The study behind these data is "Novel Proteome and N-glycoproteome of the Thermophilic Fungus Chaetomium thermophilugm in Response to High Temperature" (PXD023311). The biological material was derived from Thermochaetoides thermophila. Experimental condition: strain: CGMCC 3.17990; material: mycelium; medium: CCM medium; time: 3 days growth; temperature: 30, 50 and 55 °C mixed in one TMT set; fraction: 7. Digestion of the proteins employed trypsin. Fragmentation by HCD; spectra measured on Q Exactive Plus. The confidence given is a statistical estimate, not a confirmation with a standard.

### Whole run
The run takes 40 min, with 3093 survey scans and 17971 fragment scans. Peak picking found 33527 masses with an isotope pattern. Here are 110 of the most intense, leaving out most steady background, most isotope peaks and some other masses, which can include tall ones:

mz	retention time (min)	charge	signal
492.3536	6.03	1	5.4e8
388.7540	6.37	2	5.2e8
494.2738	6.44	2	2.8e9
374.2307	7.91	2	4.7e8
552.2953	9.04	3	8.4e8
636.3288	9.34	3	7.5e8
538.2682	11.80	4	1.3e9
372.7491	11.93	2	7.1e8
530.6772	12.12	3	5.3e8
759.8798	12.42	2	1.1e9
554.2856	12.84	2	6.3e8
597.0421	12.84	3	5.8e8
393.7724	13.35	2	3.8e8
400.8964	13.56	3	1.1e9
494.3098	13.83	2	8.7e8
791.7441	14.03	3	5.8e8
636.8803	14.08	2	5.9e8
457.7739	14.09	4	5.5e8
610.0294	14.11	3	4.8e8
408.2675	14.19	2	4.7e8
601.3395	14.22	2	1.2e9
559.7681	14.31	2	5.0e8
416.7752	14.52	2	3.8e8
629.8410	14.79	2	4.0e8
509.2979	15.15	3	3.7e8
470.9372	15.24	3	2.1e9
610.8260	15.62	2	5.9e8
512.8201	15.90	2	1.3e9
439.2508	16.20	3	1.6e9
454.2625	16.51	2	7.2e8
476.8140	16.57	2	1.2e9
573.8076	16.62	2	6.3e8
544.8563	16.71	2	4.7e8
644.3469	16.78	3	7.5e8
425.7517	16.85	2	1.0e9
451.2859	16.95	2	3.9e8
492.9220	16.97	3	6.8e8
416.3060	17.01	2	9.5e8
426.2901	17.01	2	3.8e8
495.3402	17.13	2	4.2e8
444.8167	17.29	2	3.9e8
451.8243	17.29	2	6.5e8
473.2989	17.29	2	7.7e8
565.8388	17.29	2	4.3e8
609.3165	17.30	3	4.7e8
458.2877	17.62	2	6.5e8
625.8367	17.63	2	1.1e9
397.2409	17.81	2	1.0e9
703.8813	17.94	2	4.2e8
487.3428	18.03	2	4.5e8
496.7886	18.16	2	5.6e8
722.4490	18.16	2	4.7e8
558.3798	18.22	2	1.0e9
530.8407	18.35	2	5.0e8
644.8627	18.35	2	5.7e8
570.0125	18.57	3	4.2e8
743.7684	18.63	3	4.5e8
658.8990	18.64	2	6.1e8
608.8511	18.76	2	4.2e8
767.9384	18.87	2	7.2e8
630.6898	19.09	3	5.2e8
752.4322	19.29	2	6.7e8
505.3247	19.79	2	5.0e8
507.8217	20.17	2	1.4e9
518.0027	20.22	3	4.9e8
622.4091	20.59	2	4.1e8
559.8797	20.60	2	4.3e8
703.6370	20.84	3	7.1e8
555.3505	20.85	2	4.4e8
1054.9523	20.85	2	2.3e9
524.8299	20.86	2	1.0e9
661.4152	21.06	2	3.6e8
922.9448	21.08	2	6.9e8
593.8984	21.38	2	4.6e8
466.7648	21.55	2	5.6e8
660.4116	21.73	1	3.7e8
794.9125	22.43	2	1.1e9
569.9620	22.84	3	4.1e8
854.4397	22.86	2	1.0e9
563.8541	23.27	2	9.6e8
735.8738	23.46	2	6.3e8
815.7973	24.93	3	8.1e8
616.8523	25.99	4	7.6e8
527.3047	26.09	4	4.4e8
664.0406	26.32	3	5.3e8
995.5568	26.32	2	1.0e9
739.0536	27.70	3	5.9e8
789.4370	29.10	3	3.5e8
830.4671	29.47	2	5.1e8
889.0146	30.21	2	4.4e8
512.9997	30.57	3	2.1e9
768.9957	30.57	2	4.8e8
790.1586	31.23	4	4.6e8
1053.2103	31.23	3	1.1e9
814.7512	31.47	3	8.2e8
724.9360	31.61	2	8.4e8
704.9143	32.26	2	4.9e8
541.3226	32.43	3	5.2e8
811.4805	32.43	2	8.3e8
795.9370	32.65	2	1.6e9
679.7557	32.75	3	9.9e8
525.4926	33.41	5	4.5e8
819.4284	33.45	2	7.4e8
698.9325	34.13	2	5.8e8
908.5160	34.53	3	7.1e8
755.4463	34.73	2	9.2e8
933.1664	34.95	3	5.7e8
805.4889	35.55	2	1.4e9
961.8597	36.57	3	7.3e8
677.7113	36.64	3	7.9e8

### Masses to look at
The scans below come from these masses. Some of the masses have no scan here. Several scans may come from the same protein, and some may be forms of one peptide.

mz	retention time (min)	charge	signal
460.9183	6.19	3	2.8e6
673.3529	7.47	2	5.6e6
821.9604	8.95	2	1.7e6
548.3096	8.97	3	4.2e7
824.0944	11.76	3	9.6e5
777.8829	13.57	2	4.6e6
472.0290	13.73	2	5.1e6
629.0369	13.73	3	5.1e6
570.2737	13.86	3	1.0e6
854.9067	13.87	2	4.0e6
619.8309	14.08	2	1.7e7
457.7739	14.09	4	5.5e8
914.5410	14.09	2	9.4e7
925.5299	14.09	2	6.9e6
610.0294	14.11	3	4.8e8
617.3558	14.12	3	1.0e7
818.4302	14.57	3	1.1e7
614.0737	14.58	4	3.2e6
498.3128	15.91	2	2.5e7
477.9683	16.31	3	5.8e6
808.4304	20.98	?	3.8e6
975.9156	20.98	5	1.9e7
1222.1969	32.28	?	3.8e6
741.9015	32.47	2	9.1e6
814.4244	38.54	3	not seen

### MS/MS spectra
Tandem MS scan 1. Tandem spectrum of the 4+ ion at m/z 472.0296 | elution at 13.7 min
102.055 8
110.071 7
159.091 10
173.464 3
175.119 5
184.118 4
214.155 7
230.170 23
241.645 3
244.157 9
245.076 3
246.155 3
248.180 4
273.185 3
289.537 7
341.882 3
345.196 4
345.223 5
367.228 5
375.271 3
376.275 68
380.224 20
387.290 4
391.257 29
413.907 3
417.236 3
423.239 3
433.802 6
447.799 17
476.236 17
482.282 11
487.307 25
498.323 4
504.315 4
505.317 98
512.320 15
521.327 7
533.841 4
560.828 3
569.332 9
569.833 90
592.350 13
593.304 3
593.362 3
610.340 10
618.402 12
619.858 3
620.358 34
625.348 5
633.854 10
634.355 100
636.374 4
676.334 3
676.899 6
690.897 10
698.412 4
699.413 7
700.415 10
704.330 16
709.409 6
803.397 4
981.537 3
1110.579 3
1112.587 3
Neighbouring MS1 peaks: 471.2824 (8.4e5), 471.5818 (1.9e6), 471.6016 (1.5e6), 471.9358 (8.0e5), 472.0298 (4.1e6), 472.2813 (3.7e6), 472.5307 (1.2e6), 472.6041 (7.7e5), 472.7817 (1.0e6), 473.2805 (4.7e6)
Fragment assignments: 376.275 [y1] | 505.317 [y2] | 618.402 [y3] | 391.257 [b2++] | 447.799 [b3++] | 512.320 [b4++] | 341.882 [b4+++] | 569.833 [b5++] | 380.224 [b5+++] | 634.355 [b6++] | 423.239 [b6+++] | 690.897 [b7++] | 487.307 [y2-H2O] | 244.157 [y2-H2O++] | 560.828 [b5-H2O++] | 625.348 [b6-H2O++] | 245.076 [internal ED] | 102.055 [imm E] | 110.071 [imm H] | 230.170 [cleaved tag]
Candidate peptides:
- (tmt)-H(cam)K(tmt)IEDELEK(tmt): 65%

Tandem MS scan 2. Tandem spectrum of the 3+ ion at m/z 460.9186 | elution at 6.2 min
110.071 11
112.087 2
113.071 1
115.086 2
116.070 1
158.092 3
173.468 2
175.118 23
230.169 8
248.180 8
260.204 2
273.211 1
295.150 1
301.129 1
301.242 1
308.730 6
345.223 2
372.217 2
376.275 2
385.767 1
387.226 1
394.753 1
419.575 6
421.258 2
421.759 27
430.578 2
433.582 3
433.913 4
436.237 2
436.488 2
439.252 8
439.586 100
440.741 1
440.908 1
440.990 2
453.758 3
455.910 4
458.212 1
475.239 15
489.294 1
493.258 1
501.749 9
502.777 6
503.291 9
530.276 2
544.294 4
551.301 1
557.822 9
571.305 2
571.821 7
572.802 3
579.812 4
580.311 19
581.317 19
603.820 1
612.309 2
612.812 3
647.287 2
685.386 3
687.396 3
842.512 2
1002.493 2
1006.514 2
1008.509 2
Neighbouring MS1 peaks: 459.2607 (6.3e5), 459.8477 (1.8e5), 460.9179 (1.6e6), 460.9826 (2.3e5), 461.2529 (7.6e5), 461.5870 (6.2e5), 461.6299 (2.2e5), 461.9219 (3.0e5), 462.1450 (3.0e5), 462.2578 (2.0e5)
Fragment assignments: 175.118 [y1] | 475.239 [y3] | 647.287 [y5] | 502.777 [y6++] | 453.758 [b4++] | 603.820 [b6++] | 158.092 [y1-NH3] | 295.150 [y2-NH3] | 458.212 [y3-NH3] | 842.512 [b4-CH4SO] | 439.586 [precursor-CH4SO+++] | 110.071 [imm H] | 112.087 [imm R-NH3] | 230.169 [cleaved tag]
Candidate peptides:
- (tmt)-M(ox)K(tmt)GDYHR: 98%

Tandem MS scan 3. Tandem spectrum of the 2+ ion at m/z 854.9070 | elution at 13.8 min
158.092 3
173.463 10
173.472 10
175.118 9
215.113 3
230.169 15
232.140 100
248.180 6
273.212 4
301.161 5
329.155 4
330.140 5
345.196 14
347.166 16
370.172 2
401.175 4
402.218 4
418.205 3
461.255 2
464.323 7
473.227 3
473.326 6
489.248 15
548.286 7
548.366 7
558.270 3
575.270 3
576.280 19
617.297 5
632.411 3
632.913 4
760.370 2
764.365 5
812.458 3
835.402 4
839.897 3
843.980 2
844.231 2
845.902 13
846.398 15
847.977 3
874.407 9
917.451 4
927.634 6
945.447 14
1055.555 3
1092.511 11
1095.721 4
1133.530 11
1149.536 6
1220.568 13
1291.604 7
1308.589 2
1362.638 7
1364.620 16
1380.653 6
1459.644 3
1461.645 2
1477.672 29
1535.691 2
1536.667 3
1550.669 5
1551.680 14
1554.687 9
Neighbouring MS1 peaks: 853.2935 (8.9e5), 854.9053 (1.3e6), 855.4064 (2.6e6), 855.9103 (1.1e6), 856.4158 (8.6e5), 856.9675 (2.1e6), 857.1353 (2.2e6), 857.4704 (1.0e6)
Fragment assignments: 175.118 [y1] | 232.140 [y2] | 347.166 [y3] | 418.205 [y4] | 617.297 [y7] | 764.365 [y8] | 835.402 [y9] | 1133.530 [y12] | 1364.620 [y15] | 345.196 [b1] | 402.218 [b2] | 489.248 [b3] | 576.280 [b4] | 760.370 [b6] | 874.407 [b7] | 945.447 [b8] | 1092.511 [b9] | 1149.536 [b10] | 1220.568 [b11] | 1291.604 [b12] | 1362.638 [b13] | 1477.672 [b14] | 158.092 [y1-NH3] | 215.113 [y2-NH3] | 329.155 [y3-H2O] | 330.140 [y3-NH3] | 401.175 [y4-NH3] | 558.270 [b4-H2O] | 461.255 [a3] | 548.286 [a4] | 917.451 [a8] | 845.902 [precursor-H2O++] | 846.398 [precursor-NH3++] | 370.172 [internal PSNA] | 230.169 [cleaved tag]
Candidate peptides:
- (tmt)-DGSSPSNAFGAAAN(deam)GR: 99%

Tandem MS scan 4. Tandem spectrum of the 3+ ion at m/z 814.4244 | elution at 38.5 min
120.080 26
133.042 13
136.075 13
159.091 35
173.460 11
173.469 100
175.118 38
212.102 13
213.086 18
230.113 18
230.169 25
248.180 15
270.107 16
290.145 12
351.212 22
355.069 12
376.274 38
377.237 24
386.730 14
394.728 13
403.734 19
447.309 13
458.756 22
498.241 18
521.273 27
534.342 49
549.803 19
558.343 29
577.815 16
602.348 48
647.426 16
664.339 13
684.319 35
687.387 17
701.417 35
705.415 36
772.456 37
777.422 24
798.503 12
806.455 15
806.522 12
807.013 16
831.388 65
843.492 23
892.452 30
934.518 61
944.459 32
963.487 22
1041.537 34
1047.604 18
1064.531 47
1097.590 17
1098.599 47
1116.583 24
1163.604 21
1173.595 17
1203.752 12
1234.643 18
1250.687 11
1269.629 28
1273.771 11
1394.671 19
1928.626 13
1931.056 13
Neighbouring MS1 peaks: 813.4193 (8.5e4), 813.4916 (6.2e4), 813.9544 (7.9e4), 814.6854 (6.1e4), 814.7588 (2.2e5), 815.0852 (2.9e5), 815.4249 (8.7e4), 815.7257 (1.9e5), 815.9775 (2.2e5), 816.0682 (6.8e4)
Fragment assignments: 175.118 [y1] | 664.339 [y6] | 777.422 [y7] | 892.452 [y8] | 963.487 [y9] | 1064.531 [y10] | 1163.604 [y11] | 1234.643 [y12] | 1394.671 [y13] | 558.343 [b3] | 705.415 [b4] | 806.455 [b5] | 934.518 [b6] | 1047.604 [b7] | 120.080 [imm F] | 133.042 [imm C(cam)] | 230.169 [cleaved tag]
Candidate peptides:
- (tmt)-QSIFTQIC(cam)AVTADLFEAAAR: 99%

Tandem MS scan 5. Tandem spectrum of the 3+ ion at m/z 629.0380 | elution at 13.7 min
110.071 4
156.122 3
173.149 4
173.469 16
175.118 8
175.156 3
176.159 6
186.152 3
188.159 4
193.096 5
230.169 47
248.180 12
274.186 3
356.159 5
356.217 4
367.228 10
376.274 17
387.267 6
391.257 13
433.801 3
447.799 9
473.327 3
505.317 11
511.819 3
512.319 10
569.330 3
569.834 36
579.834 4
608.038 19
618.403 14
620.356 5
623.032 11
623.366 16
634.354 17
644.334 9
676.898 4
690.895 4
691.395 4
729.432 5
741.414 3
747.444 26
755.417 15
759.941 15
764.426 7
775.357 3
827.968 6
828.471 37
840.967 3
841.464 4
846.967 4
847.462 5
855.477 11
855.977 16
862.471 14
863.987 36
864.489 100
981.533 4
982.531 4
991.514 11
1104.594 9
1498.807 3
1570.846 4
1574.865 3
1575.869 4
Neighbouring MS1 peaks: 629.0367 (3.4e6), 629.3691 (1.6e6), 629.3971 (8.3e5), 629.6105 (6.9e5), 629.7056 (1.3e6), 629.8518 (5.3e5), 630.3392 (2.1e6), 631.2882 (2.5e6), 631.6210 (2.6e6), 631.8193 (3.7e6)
Fragment assignments: 376.274 [y1] | 505.317 [y2] | 618.403 [y3] | 747.444 [y4] | 862.471 [y5] | 991.514 [y6] | 1104.594 [y7] | 391.257 [b2++] | 447.799 [b3++] | 512.319 [b4++] | 569.834 [b5++] | 634.354 [b6++] | 690.895 [b7++] | 755.417 [b8++] | 729.432 [y4-H2O] | 623.032 [precursor-H2O+++] | 623.366 [precursor-NH3+++] | 110.071 [imm H] | 230.169 [cleaved tag] | 691.395 [b7++ isotope]
Candidate peptides:
- (tmt)-H(cam)K(tmt)IEDELEK(tmt): 75%

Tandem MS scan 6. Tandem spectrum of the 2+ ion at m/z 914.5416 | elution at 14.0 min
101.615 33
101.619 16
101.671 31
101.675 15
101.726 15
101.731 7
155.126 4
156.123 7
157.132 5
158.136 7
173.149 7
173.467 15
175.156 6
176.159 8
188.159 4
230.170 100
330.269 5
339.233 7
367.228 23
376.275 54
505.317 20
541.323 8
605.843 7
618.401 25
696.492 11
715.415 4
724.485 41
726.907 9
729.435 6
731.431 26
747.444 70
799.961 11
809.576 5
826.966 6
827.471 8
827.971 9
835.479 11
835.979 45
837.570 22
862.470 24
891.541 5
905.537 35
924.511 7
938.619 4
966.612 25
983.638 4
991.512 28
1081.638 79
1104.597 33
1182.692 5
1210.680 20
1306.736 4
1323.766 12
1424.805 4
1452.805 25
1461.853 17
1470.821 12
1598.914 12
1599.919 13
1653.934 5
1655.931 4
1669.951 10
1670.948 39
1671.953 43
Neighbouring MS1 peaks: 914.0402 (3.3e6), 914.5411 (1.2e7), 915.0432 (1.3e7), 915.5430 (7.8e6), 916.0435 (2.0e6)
Fragment assignments: 376.275 [y1] | 505.317 [y2] | 618.401 [y3] | 747.444 [y4] | 862.470 [y5] | 991.512 [y6] | 1104.597 [y7] | 1461.853 [y8] | 731.431 [y8++] | 367.228 [b1] | 724.485 [b2] | 837.570 [b3] | 966.612 [b4] | 1081.638 [b5] | 541.323 [b5++] | 1210.680 [b6] | 605.843 [b6++] | 1323.766 [b7] | 1452.805 [b8] | 726.907 [b8++] | 729.435 [y4-H2O] | 1306.736 [b7-NH3] | 339.233 [a1] | 696.492 [a2] | 809.576 [a3] | 938.619 [a4] | 1182.692 [a6] | 1424.805 [a8] | 905.537 [precursor-H2O++] | 715.415 [internal K(tmt)IED] | 230.170 [cleaved tag]
Candidate peptides:
- (tmt)-HK(tmt)IEDELEK(tmt): 99%

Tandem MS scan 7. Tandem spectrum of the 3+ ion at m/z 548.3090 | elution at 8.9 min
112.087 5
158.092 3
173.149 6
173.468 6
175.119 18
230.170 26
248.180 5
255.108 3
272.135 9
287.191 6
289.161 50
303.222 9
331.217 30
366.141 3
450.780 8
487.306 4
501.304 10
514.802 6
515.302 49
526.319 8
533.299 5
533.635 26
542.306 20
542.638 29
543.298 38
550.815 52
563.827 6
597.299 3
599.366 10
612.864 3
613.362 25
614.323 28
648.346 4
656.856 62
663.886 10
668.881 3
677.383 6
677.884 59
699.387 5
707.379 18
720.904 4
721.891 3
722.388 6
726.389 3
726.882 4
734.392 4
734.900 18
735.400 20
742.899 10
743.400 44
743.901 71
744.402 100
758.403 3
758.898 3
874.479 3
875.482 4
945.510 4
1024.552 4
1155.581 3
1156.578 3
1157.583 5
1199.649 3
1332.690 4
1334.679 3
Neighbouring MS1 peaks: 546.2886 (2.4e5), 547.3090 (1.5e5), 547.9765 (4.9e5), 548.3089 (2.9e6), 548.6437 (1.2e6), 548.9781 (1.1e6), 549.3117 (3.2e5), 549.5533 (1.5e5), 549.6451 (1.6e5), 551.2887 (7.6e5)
Fragment assignments: 175.119 [y1] | 289.161 [y2] | 614.323 [y5] | 550.815 [y7++] | 656.856 [y9++] | 331.217 [b1] | 543.298 [b3] | 450.780 [b4++] | 515.302 [b5++] | 563.827 [b6++] | 613.362 [b7++] | 677.884 [b8++] | 734.900 [b9++] | 158.092 [y1-NH3] | 272.135 [y2-NH3] | 597.299 [y5-NH3] | 648.346 [y9-NH3++] | 668.881 [b8-H2O++] | 726.389 [b9-NH3++] | 303.222 [a1] | 542.306 [precursor-H2O+++] | 542.638 [precursor-NH3+++] | 487.306 [internal K(tmt)E] | 699.387 [internal PDK(tmt)E] | 112.087 [imm R-NH3] | 230.170 [cleaved tag] | 735.400 [b9++ isotope]
Candidate peptides:
- (tmt)-TPDK(tmt)EPVENR: 99%

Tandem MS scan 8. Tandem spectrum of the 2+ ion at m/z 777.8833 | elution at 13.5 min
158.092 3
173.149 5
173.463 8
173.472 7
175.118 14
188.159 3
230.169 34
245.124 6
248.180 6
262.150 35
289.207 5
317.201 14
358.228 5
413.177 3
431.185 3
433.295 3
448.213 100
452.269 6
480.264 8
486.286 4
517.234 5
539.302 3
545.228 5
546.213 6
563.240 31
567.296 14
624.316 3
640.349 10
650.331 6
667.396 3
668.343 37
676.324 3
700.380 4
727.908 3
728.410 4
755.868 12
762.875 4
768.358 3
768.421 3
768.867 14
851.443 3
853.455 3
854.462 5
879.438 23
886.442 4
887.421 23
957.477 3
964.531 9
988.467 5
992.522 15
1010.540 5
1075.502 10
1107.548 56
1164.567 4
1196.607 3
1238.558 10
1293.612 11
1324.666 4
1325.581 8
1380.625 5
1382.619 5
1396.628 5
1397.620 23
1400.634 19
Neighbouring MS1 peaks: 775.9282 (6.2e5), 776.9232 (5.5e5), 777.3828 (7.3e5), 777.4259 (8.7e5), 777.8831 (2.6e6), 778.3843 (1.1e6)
Fragment assignments: 175.118 [y1] | 262.150 [y2] | 448.213 [y4] | 563.240 [y5] | 676.324 [y6] | 887.421 [y8] | 988.467 [y9] | 1075.502 [y10] | 1238.558 [y11] | 317.201 [b1] | 480.264 [b2] | 567.296 [b3] | 668.343 [b4] | 879.438 [b6] | 992.522 [b7] | 1107.548 [b8] | 1164.567 [b9] | 1293.612 [b10] | 158.092 [y1-NH3] | 245.124 [y2-NH3] | 431.185 [y4-NH3] | 545.228 [y5-H2O] | 546.213 [y5-NH3] | 650.331 [b4-H2O] | 289.207 [a1] | 452.269 [a2] | 539.302 [a3] | 640.349 [a4] | 851.443 [a6] | 964.531 [a7] | 230.169 [cleaved tag]
Candidate peptides:
- (tmt)-SYSTPNIN(deam)GESR: 99%

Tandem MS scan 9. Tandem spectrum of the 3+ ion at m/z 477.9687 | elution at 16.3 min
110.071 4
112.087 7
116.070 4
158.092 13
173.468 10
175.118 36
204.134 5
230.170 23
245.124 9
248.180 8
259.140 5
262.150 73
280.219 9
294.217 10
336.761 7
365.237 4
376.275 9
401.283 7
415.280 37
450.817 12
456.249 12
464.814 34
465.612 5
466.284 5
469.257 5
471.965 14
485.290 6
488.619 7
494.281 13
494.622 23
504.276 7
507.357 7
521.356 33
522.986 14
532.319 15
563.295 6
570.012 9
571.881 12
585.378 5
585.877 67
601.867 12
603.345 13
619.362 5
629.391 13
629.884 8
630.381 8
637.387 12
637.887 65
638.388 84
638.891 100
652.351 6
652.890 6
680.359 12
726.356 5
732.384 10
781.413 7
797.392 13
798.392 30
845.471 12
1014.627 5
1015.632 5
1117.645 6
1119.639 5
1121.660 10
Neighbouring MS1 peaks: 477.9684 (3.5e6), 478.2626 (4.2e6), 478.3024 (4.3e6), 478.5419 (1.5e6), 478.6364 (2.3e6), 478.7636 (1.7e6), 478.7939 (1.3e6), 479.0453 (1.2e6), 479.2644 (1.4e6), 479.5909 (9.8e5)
Fragment assignments: 175.118 [y1] | 262.150 [y2] | 504.276 [y4] | 603.345 [y5] | 732.384 [y6] | 845.471 [y7] | 294.217 [b1++] | 415.280 [b3++] | 464.814 [b4++] | 521.356 [b5++] | 585.877 [b6++] | 629.391 [b7++] | 158.092 [y1-NH3] | 245.124 [y2-NH3] | 471.965 [precursor-H2O+++] | 112.087 [imm R-NH3] | 230.170 [cleaved tag]
Candidate peptides:
- (tmt)-K(tmt)IEVLESR: 99%

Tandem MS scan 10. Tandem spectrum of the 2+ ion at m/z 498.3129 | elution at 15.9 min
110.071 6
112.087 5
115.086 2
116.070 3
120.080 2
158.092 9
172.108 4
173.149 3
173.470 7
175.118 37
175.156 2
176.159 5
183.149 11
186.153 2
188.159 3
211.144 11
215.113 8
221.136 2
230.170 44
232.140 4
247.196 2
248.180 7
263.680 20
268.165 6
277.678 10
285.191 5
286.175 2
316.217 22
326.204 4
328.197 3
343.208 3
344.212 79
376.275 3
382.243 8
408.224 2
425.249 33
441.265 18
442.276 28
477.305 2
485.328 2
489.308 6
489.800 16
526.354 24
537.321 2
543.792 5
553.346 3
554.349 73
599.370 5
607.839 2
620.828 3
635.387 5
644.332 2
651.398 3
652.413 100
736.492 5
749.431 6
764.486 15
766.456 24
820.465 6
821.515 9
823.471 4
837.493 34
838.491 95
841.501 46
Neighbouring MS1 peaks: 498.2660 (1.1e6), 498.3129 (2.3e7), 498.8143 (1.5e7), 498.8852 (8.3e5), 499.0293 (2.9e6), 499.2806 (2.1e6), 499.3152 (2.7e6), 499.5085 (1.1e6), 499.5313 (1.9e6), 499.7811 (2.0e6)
Fragment assignments: 175.118 [y1] | 232.140 [y2] | 442.276 [y4] | 652.413 [y6] | 344.212 [b1] | 441.265 [b2] | 554.349 [b3] | 651.398 [b4] | 764.486 [b5] | 158.092 [y1-NH3] | 215.113 [y2-NH3] | 328.197 [y3-NH3] | 425.249 [y4-NH3] | 635.387 [y6-NH3] | 537.321 [b3-NH3] | 316.217 [a1] | 526.354 [a3] | 736.492 [a5] | 489.308 [precursor-H2O++] | 489.800 [precursor-NH3++] | 183.149 [internal PI-CO] | 211.144 [internal PI] | 268.165 [internal PLG] | 112.087 [imm R-NH3] | 230.170 [cleaved tag]
Candidate peptides:
- (tmt)-NPIPLGR: 99%

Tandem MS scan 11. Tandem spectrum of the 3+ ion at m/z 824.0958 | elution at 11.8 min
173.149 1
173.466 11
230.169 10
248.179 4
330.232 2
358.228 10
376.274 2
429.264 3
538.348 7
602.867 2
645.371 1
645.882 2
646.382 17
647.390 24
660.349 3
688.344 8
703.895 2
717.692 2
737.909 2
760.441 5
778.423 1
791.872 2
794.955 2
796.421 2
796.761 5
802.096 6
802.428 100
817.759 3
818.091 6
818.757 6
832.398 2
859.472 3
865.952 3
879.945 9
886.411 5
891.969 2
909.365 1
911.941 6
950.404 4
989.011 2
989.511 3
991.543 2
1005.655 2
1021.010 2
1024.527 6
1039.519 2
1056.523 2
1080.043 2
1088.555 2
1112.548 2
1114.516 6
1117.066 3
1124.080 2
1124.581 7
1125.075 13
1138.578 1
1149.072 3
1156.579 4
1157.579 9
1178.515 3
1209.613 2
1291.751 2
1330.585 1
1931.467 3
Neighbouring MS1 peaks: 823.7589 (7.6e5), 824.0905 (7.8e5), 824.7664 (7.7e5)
Fragment assignments: 376.274 [y1] | 647.390 [y4] | 538.348 [y6++] | 602.867 [y7++] | 1291.751 [y8] | 646.382 [y8++] | 703.895 [y9++] | 760.441 [y10++] | 1021.010 [y15++] | 1056.523 [y16++] | 358.228 [b1] | 429.264 [b2] | 688.344 [b5] | 950.404 [b7] | 1178.515 [b9] | 911.941 [b13++] | 989.011 [y15-CH4SO++] | 1024.527 [y16-CH4SO++] | 886.411 [b7-CH4SO] | 1114.516 [b9-CH4SO] | 1330.585 [b11-CH4SO] | 330.232 [a1] | 660.349 [a5] | 802.428 [precursor-CH4SO+++] | 817.759 [precursor-H2O+++] | 818.091 [precursor-NH3+++] | 645.371 [internal SEAK(tmt)] | 230.169 [cleaved tag] | 989.511 [y15-CH4SO++ isotope]
Candidate peptides:
- (tmt)-QAGSDM(ox)DIDSEAK(tmt)PSSK(tmt) via the M+1 peak: 99%

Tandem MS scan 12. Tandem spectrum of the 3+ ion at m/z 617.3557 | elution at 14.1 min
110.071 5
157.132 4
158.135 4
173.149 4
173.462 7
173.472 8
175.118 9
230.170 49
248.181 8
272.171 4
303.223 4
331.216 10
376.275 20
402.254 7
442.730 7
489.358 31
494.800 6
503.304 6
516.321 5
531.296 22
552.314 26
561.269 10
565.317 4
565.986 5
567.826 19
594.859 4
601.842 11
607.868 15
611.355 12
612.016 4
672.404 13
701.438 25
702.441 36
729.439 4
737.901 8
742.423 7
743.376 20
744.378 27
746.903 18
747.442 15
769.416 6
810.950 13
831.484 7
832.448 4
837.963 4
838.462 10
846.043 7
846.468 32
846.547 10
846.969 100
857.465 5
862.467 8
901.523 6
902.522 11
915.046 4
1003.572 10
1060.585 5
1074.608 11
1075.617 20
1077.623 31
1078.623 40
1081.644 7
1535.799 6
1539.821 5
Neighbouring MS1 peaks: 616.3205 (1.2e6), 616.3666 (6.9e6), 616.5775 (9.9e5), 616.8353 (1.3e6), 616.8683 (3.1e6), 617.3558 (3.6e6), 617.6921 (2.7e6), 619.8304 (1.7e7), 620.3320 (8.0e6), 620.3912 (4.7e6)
Fragment assignments: nothing assigned
Candidate peptides: none found

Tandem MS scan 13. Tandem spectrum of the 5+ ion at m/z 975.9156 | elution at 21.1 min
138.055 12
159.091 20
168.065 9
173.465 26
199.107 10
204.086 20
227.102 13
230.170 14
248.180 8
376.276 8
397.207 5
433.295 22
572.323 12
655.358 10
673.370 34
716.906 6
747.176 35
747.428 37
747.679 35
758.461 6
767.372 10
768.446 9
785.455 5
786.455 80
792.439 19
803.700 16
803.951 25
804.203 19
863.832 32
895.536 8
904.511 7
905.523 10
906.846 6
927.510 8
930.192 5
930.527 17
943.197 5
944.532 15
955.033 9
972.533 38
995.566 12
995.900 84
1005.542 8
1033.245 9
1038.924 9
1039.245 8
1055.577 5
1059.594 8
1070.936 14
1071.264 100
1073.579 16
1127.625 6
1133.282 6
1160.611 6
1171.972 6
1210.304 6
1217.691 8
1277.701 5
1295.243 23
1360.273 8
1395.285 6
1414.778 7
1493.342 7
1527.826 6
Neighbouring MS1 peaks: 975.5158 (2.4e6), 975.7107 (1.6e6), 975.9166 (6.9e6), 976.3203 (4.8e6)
Fragment assignments: 376.276 [y1] | 433.295 [y2] | 716.906 [y9++] | 895.536 [y10++] | 1295.243 [y15++] | 863.832 [y15+++] | 906.846 [y16+++] | 1395.285 [y17++] | 930.527 [y17+++] | 1493.342 [y19++] | 995.900 [y19+++] | 1071.264 [y21+++] | 1133.282 [y23+++] | 572.323 [b3] | 673.370 [b4] | 786.455 [b5] | 972.533 [b6] | 1073.579 [b7] | 1160.611 [b8] | 1414.778 [y9-H2O] | 655.358 [b4-H2O] | 768.446 [b5-H2O] | 1055.577 [b7-H2O] | 758.461 [a5] | 944.532 [a6] | 199.107 [internal EP-CO] | 227.102 [internal EP] | 397.207 [internal EPVA] | 159.091 [imm W] | 230.170 [cleaved tag]
Candidate peptides:
- (tmt)-DNLTLWTSSDNGEPEPVAEPSK(tmt)EEK(tmt)PAEEK(tmt)TDGK(tmt) via the M+2 peak: 85%
- (tmt)-DNLTLWTSSDN(deam)GEPEPVAEPSK(tmt)EEK(tmt)PAEEK(tmt)TDGK(tmt) via the M+1 peak: 15%

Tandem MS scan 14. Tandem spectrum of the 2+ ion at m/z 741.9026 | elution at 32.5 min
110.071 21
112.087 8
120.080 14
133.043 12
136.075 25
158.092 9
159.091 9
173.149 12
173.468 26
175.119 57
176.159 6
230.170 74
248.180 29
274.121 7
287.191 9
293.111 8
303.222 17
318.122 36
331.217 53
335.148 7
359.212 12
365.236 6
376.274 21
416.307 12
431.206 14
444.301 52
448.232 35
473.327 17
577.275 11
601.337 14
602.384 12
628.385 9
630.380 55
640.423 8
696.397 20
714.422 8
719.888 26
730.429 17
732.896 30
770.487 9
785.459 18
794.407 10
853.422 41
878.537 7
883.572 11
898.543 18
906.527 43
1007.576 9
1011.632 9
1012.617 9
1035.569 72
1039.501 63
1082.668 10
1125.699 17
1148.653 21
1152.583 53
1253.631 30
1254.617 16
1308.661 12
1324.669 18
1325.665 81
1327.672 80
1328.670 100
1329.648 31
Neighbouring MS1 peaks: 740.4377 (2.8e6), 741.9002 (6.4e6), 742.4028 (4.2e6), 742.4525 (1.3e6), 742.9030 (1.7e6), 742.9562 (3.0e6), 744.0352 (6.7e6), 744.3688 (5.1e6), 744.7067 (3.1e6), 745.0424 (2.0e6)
Fragment assignments: 175.119 [y1] | 335.148 [y2] | 448.232 [y3] | 577.275 [y4] | 853.422 [y6] | 1039.501 [y7] | 1152.583 [y8] | 331.217 [b1] | 444.301 [b2] | 630.380 [b3] | 906.527 [b5] | 1035.569 [b6] | 1148.653 [b7] | 158.092 [y1-NH3] | 318.122 [y2-NH3] | 431.206 [y3-NH3] | 303.222 [a1] | 416.307 [a2] | 602.384 [a3] | 878.537 [a5] | 1007.576 [a6] | 732.896 [precursor-H2O++] | 274.121 [internal LC(cam)] | 293.111 [internal YE] | 112.087 [imm R-NH3] | 133.043 [imm C(cam)] | 136.075 [imm Y] | 159.091 [imm W] | 230.170 [cleaved tag]
Candidate peptides:
- (tmt)-TLWLYELC(cam)R: 99%
Probable second peptide in the scan: (tmt)-ELEIALLAVQR, 2+, precursor 742.45. Ions: 601.337 [b3] | 714.422 [b4] | 770.487 [y7] | 785.459 [b5] | 883.572 [y8] | 898.543 [b6] | 1011.632 [b7] | 1012.617 [y9] | 1082.668 [b8] | 1125.699 [y10]

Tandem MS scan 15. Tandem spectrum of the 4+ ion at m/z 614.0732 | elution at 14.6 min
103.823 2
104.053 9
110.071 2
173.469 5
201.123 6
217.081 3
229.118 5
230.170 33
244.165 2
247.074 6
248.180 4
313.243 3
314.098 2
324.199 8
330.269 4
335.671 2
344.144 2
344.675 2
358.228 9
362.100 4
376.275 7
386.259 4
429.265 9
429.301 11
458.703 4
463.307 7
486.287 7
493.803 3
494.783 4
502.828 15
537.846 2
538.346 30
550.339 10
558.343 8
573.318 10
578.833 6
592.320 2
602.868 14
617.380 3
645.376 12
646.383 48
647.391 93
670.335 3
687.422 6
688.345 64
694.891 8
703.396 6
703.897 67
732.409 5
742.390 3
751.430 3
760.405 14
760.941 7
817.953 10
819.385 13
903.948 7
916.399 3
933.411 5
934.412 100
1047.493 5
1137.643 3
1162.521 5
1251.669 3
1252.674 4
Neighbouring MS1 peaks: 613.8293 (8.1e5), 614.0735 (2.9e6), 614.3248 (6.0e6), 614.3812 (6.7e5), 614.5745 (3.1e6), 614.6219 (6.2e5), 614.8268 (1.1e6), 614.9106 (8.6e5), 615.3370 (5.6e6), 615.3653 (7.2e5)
Fragment assignments: 376.275 [y1] | 463.307 [y2] | 550.339 [y3] | 647.391 [y4] | 324.199 [y4++] | 502.828 [y5++] | 538.346 [y6++] | 602.868 [y7++] | 646.383 [y8++] | 703.897 [y9++] | 817.953 [y11++] | 358.228 [b1] | 429.265 [b2] | 486.287 [b3] | 573.318 [b4] | 688.345 [b5] | 819.385 [b6] | 934.412 [b7] | 1047.493 [b8] | 1162.521 [b9] | 903.948 [b13++] | 694.891 [y9-H2O++] | 751.430 [y10-H2O++] | 670.335 [b5-H2O] | 916.399 [b7-H2O] | 201.123 [internal DI-CO] | 217.081 [internal SE] | 229.118 [internal DI] | 247.074 [internal DM] | 344.144 [internal DID] | 362.100 [internal DMD] | 429.301 [internal AK(tmt)] | 558.343 [internal EAK(tmt)] | 645.376 [internal SEAK(tmt)] | 104.053 [imm M] | 230.170 [cleaved tag]
Candidate peptides:
- (tmt)-QAGSDMDIDSEAK(tmt)PSSK(tmt): 99%

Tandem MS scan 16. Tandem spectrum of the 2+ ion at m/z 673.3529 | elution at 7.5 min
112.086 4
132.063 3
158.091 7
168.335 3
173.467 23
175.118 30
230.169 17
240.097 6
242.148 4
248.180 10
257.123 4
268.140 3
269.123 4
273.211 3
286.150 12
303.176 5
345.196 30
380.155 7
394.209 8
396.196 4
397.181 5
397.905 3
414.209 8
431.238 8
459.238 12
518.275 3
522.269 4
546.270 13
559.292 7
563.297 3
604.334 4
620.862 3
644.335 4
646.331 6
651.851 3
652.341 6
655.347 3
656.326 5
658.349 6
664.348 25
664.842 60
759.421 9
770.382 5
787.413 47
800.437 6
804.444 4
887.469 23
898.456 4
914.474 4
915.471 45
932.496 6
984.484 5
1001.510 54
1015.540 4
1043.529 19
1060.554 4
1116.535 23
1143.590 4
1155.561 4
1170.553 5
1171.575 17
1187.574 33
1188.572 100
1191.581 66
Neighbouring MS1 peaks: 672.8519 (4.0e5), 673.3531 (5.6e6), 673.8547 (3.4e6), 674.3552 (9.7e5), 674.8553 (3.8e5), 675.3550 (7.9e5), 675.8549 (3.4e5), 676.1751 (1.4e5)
Fragment assignments: 175.118 [y1] | 303.176 [y2] | 431.238 [y3] | 559.292 [y4] | 800.437 [y6] | 887.469 [y7] | 1001.510 [y8] | 345.196 [b1] | 459.238 [b2] | 546.270 [b3] | 787.413 [b5] | 915.471 [b6] | 1043.529 [b7] | 158.091 [y1-NH3] | 286.150 [y2-NH3] | 414.209 [y3-NH3] | 655.347 [y5-NH3] | 984.484 [y8-NH3] | 770.382 [b5-NH3] | 518.275 [a3] | 759.421 [a5] | 1015.540 [a7] | 664.348 [precursor-H2O++] | 664.842 [precursor-NH3++] | 242.148 [internal QL] | 257.123 [internal QQ] | 112.086 [imm R-NH3] | 230.169 [cleaved tag]
Candidate peptides:
- (tmt)-DNSQLQQQR: 99%

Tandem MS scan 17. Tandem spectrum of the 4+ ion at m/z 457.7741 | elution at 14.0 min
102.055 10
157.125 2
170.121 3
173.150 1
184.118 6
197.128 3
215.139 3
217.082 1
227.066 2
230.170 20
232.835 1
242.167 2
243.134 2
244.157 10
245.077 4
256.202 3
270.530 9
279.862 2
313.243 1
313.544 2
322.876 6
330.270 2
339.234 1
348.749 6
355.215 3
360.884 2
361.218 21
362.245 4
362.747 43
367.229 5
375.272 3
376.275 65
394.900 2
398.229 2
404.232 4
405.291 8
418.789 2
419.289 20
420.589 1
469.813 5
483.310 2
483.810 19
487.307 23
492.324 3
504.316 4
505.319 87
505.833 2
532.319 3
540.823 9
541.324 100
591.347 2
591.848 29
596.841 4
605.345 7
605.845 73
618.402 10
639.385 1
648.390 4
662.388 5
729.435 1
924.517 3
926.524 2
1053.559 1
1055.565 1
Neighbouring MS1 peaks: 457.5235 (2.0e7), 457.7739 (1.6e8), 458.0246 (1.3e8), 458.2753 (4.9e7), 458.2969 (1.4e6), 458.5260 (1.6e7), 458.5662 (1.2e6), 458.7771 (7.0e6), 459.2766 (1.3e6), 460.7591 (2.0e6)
Same neutral mass as scan 6, at another charge and at about the same time. The peaks in common include that scan's b1, b5++, b6++, y1, y2 and y3.
Fragment assignments: 376.275 [y1] | 505.319 [y2] | 618.402 [y3] | 367.229 [b1] | 184.118 [b1++] | 362.747 [b2++] | 242.167 [b2+++] | 419.289 [b3++] | 279.862 [b3+++] | 483.810 [b4++] | 322.876 [b4+++] | 541.324 [b5++] | 361.218 [b5+++] | 605.845 [b6++] | 404.232 [b6+++] | 662.388 [b7++] | 487.307 [y2-H2O] | 244.157 [y2-H2O++] | 729.435 [y4-H2O] | 532.319 [b5-H2O++] | 596.841 [b6-H2O++] | 339.234 [a1] | 215.139 [internal IE-CO] | 217.082 [internal ED-CO] | 227.066 [internal ED-H2O] | 243.134 [internal IE] | 245.077 [internal ED] | 102.055 [imm E] | 230.170 [cleaved tag]
Candidate peptides:
- (tmt)-HK(tmt)IEDELEK(tmt): 99%

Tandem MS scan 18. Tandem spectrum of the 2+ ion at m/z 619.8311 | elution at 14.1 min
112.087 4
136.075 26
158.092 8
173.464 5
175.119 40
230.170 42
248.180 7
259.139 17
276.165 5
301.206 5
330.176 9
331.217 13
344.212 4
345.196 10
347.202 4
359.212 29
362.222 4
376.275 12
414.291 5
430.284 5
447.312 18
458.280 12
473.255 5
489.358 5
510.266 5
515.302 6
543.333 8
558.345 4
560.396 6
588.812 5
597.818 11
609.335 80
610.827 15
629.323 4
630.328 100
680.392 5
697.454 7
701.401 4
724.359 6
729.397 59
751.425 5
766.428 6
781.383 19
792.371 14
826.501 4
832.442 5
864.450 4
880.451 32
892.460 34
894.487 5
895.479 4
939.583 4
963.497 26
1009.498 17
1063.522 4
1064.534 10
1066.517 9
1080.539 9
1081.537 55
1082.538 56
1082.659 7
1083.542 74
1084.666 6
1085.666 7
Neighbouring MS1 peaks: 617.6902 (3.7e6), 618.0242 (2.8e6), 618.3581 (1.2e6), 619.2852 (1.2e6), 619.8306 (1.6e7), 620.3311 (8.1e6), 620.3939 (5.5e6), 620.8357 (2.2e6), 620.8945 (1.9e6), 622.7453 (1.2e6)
Fragment assignments: 175.119 [y1] | 276.165 [y2] | 347.202 [y3] | 510.266 [y4] | 609.335 [y5] | 724.359 [y6] | 781.383 [y7] | 880.451 [y8] | 359.212 [b1] | 458.280 [b2] | 515.302 [b3] | 630.328 [b4] | 729.397 [b5] | 892.460 [b6] | 963.497 [b7] | 158.092 [y1-NH3] | 259.139 [y2-NH3] | 330.176 [y3-NH3] | 331.217 [a1] | 430.284 [a2] | 701.401 [a5] | 610.827 [precursor-H2O++] | 112.087 [imm R-NH3] | 136.075 [imm Y] | 230.170 [cleaved tag]
Candidate peptides:
- (tmt)-EVGDVYATR: 99%

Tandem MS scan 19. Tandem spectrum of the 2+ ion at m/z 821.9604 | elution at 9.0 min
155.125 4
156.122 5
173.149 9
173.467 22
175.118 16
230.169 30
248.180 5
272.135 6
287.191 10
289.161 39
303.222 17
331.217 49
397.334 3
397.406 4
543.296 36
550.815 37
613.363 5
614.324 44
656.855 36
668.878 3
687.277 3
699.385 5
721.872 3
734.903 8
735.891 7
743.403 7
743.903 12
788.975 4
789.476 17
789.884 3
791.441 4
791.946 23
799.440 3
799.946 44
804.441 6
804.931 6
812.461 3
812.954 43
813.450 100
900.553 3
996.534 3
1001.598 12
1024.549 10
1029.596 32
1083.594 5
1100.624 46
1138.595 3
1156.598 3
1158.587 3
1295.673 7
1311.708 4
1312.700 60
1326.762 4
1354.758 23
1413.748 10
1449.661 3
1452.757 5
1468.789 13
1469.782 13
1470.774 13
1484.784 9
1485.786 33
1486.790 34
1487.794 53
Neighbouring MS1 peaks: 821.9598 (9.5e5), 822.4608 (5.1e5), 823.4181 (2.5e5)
The same neutral mass as scan 7, in a different charge state and at about the same time. The peaks in common include scan 7's b3, b7++, b9++, y1, y2, y5, y7++ and y9++.
Fragment assignments: 175.118 [y1] | 289.161 [y2] | 614.324 [y5] | 1100.624 [y7] | 550.815 [y7++] | 1312.700 [y9] | 656.855 [y9++] | 331.217 [b1] | 543.296 [b3] | 900.553 [b4] | 1029.596 [b5] | 613.363 [b7++] | 1354.758 [b8] | 1468.789 [b9] | 734.903 [b9++] | 272.135 [y2-NH3] | 1083.594 [y7-NH3] | 1295.673 [y9-NH3] | 668.878 [b8-H2O++] | 303.222 [a1] | 1001.598 [a5] | 1326.762 [a8] | 812.954 [precursor-H2O++] | 813.450 [precursor-NH3++] | 699.385 [internal PDK(tmt)E] | 230.169 [cleaved tag] | 1469.782 [b9 isotope] | 1470.774 [b9 2nd isotope]
Candidate peptides:
- (tmt)-TPDK(tmt)EPVENR: 99%

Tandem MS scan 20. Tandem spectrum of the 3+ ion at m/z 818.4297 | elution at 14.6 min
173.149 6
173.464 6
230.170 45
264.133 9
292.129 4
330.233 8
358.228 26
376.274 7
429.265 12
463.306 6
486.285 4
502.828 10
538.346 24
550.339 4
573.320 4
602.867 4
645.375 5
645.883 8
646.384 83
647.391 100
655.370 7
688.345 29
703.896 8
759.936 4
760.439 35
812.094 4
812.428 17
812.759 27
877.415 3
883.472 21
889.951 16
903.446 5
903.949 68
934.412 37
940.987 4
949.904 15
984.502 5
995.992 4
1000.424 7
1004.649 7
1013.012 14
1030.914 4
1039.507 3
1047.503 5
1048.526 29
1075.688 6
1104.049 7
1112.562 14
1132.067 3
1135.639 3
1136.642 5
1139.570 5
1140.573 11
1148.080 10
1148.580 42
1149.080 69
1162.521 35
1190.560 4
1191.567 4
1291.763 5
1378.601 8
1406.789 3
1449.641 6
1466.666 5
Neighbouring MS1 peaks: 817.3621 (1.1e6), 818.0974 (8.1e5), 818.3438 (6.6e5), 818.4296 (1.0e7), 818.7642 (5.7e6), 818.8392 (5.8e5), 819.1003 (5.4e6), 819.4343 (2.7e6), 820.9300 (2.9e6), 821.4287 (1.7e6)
The same neutral mass as scan 15, at another charge and at about the same time. The peaks in common include scan 15's y2, y3, y4, y5++, y6++, y7++, y8++ and y9++.
Fragment assignments: 376.274 [y1] | 463.306 [y2] | 550.339 [y3] | 647.391 [y4] | 1004.649 [y5] | 502.828 [y5++] | 1075.688 [y6] | 538.346 [y6++] | 602.867 [y7++] | 1291.763 [y8] | 646.384 [y8++] | 1406.789 [y9] | 703.896 [y9++] | 760.439 [y10++] | 883.472 [y12++] | 940.987 [y13++] | 984.502 [y14++] | 1013.012 [y15++] | 1048.526 [y16++] | 358.228 [b1] | 429.265 [b2] | 486.285 [b3] | 573.320 [b4] | 688.345 [b5] | 934.412 [b7] | 1047.503 [b8] | 1162.521 [b9] | 1378.601 [b11] | 1449.641 [b12] | 903.949 [b13++] | 995.992 [b15++] | 1039.507 [b16++] | 330.233 [a1] | 812.428 [precursor-H2O+++] | 812.759 [precursor-NH3+++] | 645.375 [internal SEAK(tmt)] | 230.170 [cleaved tag]
Candidate peptides:
- (tmt)-QAGSDMDIDSEAK(tmt)PSSK(tmt): 99%

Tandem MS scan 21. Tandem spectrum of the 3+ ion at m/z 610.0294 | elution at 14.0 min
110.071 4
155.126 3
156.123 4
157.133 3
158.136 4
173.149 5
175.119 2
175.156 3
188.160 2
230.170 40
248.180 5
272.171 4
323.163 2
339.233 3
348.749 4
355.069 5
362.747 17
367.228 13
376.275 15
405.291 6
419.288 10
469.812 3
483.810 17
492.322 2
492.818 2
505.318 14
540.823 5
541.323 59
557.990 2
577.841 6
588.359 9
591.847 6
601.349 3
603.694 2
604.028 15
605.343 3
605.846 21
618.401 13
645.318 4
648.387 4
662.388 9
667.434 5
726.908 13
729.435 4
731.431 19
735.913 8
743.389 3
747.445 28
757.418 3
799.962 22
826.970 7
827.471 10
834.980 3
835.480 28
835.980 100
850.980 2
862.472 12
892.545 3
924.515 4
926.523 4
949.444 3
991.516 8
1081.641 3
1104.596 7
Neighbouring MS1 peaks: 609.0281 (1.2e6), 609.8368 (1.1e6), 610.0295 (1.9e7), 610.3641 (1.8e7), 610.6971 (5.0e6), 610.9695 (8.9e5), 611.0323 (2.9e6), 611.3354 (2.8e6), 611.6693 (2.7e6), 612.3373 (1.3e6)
Same neutral mass as scan 17, at another charge and at about the same time. The peaks in common include that scan's b3++, b4++, b5++, b6++, b7++, y1, y2 and y3.
Fragment assignments: 376.275 [y1] | 505.318 [y2] | 618.401 [y3] | 747.445 [y4] | 862.472 [y5] | 991.516 [y6] | 1104.596 [y7] | 731.431 [y8++] | 367.228 [b1] | 362.747 [b2++] | 419.288 [b3++] | 483.810 [b4++] | 1081.641 [b5] | 541.323 [b5++] | 605.846 [b6++] | 662.388 [b7++] | 726.908 [b8++] | 729.435 [y4-H2O] | 339.233 [a1] | 604.028 [precursor-H2O+++] | 110.071 [imm H] | 230.170 [cleaved tag]
Candidate peptides:
- (tmt)-HK(tmt)IEDELEK(tmt): 99%

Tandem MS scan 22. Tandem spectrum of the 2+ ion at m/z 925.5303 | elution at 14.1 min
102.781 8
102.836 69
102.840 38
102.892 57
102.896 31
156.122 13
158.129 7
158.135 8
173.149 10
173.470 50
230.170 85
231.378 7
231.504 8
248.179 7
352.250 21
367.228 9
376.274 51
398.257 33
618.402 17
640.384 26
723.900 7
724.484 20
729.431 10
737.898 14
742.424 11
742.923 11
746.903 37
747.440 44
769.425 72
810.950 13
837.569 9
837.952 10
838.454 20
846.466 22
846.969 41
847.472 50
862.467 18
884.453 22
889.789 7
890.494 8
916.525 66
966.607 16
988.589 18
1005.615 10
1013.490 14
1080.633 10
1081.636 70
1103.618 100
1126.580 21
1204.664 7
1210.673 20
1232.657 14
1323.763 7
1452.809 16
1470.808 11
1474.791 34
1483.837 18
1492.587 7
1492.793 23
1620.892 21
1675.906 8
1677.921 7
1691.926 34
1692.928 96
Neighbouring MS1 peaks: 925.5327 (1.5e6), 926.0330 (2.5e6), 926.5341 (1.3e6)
Relative to scan 6, this peptide measures about 21.98 Da heavier. The peaks in common include scan 6's b1, b2, b3, b4, b5, b6, b7 and y1. Shifted by that mass, divided by the ion's charge: scan 6's b8 to 1474.791, b8++ to 737.898, y3 to 640.384, y4 to 769.425, y5 to 884.453.
Fragment assignments: 376.274 [y1] | 640.384 [y3] | 769.425 [y4] | 884.453 [y5] | 1013.490 [y6] | 1126.580 [y7] | 1483.837 [y8] | 742.424 [y8++] | 367.228 [b1] | 724.484 [b2] | 837.569 [b3] | 966.607 [b4] | 1081.636 [b5] | 1210.673 [b6] | 1323.763 [b7] | 1474.791 [b8] | 737.898 [b8++] | 916.525 [precursor-H2O++] | 230.170 [cleaved tag] | 742.923 [y8++ isotope]
Candidate peptides:
- (tmt)-HK(tmt)IEDELEK(tmt) with a sodium ion in place of a proton (+21.982 Da); the site is not settled: 90%

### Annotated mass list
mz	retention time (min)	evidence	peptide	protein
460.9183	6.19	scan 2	(tmt)-M(ox)K(tmt)GDYHR	14-3-3 domain-containing protein (G0SBN0)
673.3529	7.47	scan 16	(tmt)-DNSQLQQQR	Uncharacterized protein (G0S360)
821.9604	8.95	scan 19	(tmt)-TPDK(tmt)EPVENR	26S proteasome regulatory subunit-like protein (G0S2A0)
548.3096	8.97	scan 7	(tmt)-TPDK(tmt)EPVENR	26S proteasome regulatory subunit-like protein (G0S2A0)
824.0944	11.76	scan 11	(tmt)-QAGSDM(ox)DIDSEAK(tmt)PSSK(tmt) via the M+1 peak	26S proteasome regulatory subunit-like protein (G0S2A0)
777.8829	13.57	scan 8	(tmt)-SYSTPNIN(deam)GESR	Uncharacterized protein (G0S360)
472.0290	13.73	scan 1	(tmt)-H(cam)K(tmt)IEDELEK(tmt) (uncertain)	14-3-3 domain-containing protein (G0SBN0), if the peptide is right
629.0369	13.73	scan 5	(tmt)-H(cam)K(tmt)IEDELEK(tmt) (uncertain)	14-3-3 domain-containing protein (G0SBN0), if the peptide is right
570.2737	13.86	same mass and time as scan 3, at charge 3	(tmt)-DGSSPSNAFGAAAN(deam)GR	Uncharacterized protein (G0S360)
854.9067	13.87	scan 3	(tmt)-DGSSPSNAFGAAAN(deam)GR	Uncharacterized protein (G0S360)
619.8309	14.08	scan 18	(tmt)-EVGDVYATR	26S proteasome regulatory subunit-like protein (G0S2A0)
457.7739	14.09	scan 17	(tmt)-HK(tmt)IEDELEK(tmt)	14-3-3 domain-containing protein (G0SBN0)
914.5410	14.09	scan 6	(tmt)-HK(tmt)IEDELEK(tmt)	14-3-3 domain-containing protein (G0SBN0)
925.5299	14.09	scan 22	(tmt)-HK(tmt)IEDELEK(tmt) plus a sodium ion in place of a proton (+21.982 Da), site not determined	14-3-3 domain-containing protein (G0SBN0)
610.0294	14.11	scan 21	(tmt)-HK(tmt)IEDELEK(tmt)	14-3-3 domain-containing protein (G0SBN0)
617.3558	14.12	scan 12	unlabelled	-
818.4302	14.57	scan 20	(tmt)-QAGSDMDIDSEAK(tmt)PSSK(tmt)	26S proteasome regulatory subunit-like protein (G0S2A0)
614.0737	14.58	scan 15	(tmt)-QAGSDMDIDSEAK(tmt)PSSK(tmt)	26S proteasome regulatory subunit-like protein (G0S2A0)
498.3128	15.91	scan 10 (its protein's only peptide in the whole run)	(tmt)-NPIPLGR	Homoserine kinase (G0SE72) (rests on one peptide)
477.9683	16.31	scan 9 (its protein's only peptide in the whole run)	(tmt)-K(tmt)IEVLESR	ATP dependent RNA helicase (Dob1)-like protein (G0RZ64) (rests on one peptide)
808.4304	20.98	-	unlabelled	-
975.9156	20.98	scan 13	(tmt)-DNLTLWTSSDNGEPEPVAEPSK(tmt)EEK(tmt)PAEEK(tmt)TDGK(tmt) via the M+2 peak	14-3-3 domain-containing protein (G0SBN0)
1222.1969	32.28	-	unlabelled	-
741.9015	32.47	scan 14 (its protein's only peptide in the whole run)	(tmt)-TLWLYELC(cam)R	Mob1 family protein (G0S5I0) (rests on one peptide)
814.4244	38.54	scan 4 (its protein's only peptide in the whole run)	(tmt)-QSIFTQIC(cam)AVTADLFEAAAR	Tubulin-tyrosine ligase-like protein (G0SAN5) (rests on one peptide)

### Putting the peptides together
- Scans 2, 6, 13, 17, 21 and 22: 3 peptides of 14-3-3 domain-containing protein (CTHT_0054160, G0SBN0, Chaetomium thermophilum). These scans cover residues 88-96, 125-131 and 227-260 of its 269 residues. Scans 1 and 5 may belong here too.
- Scans 3, 8 and 16: 3 peptides of Uncharacterized protein (CTHT_0019780, G0S360, Chaetomium thermophilum). These scans cover residues 720-735, 748-756 and 759-770 of its 1003 residues.
- Scans 7, 11, 15, 18, 19 and 20: 3 peptides of 26S proteasome regulatory subunit-like protein (CTHT_0016490, G0S2A0, Chaetomium thermophilum). These scans cover residues 5-14, 161-177 and 497-505 of its 574 residues.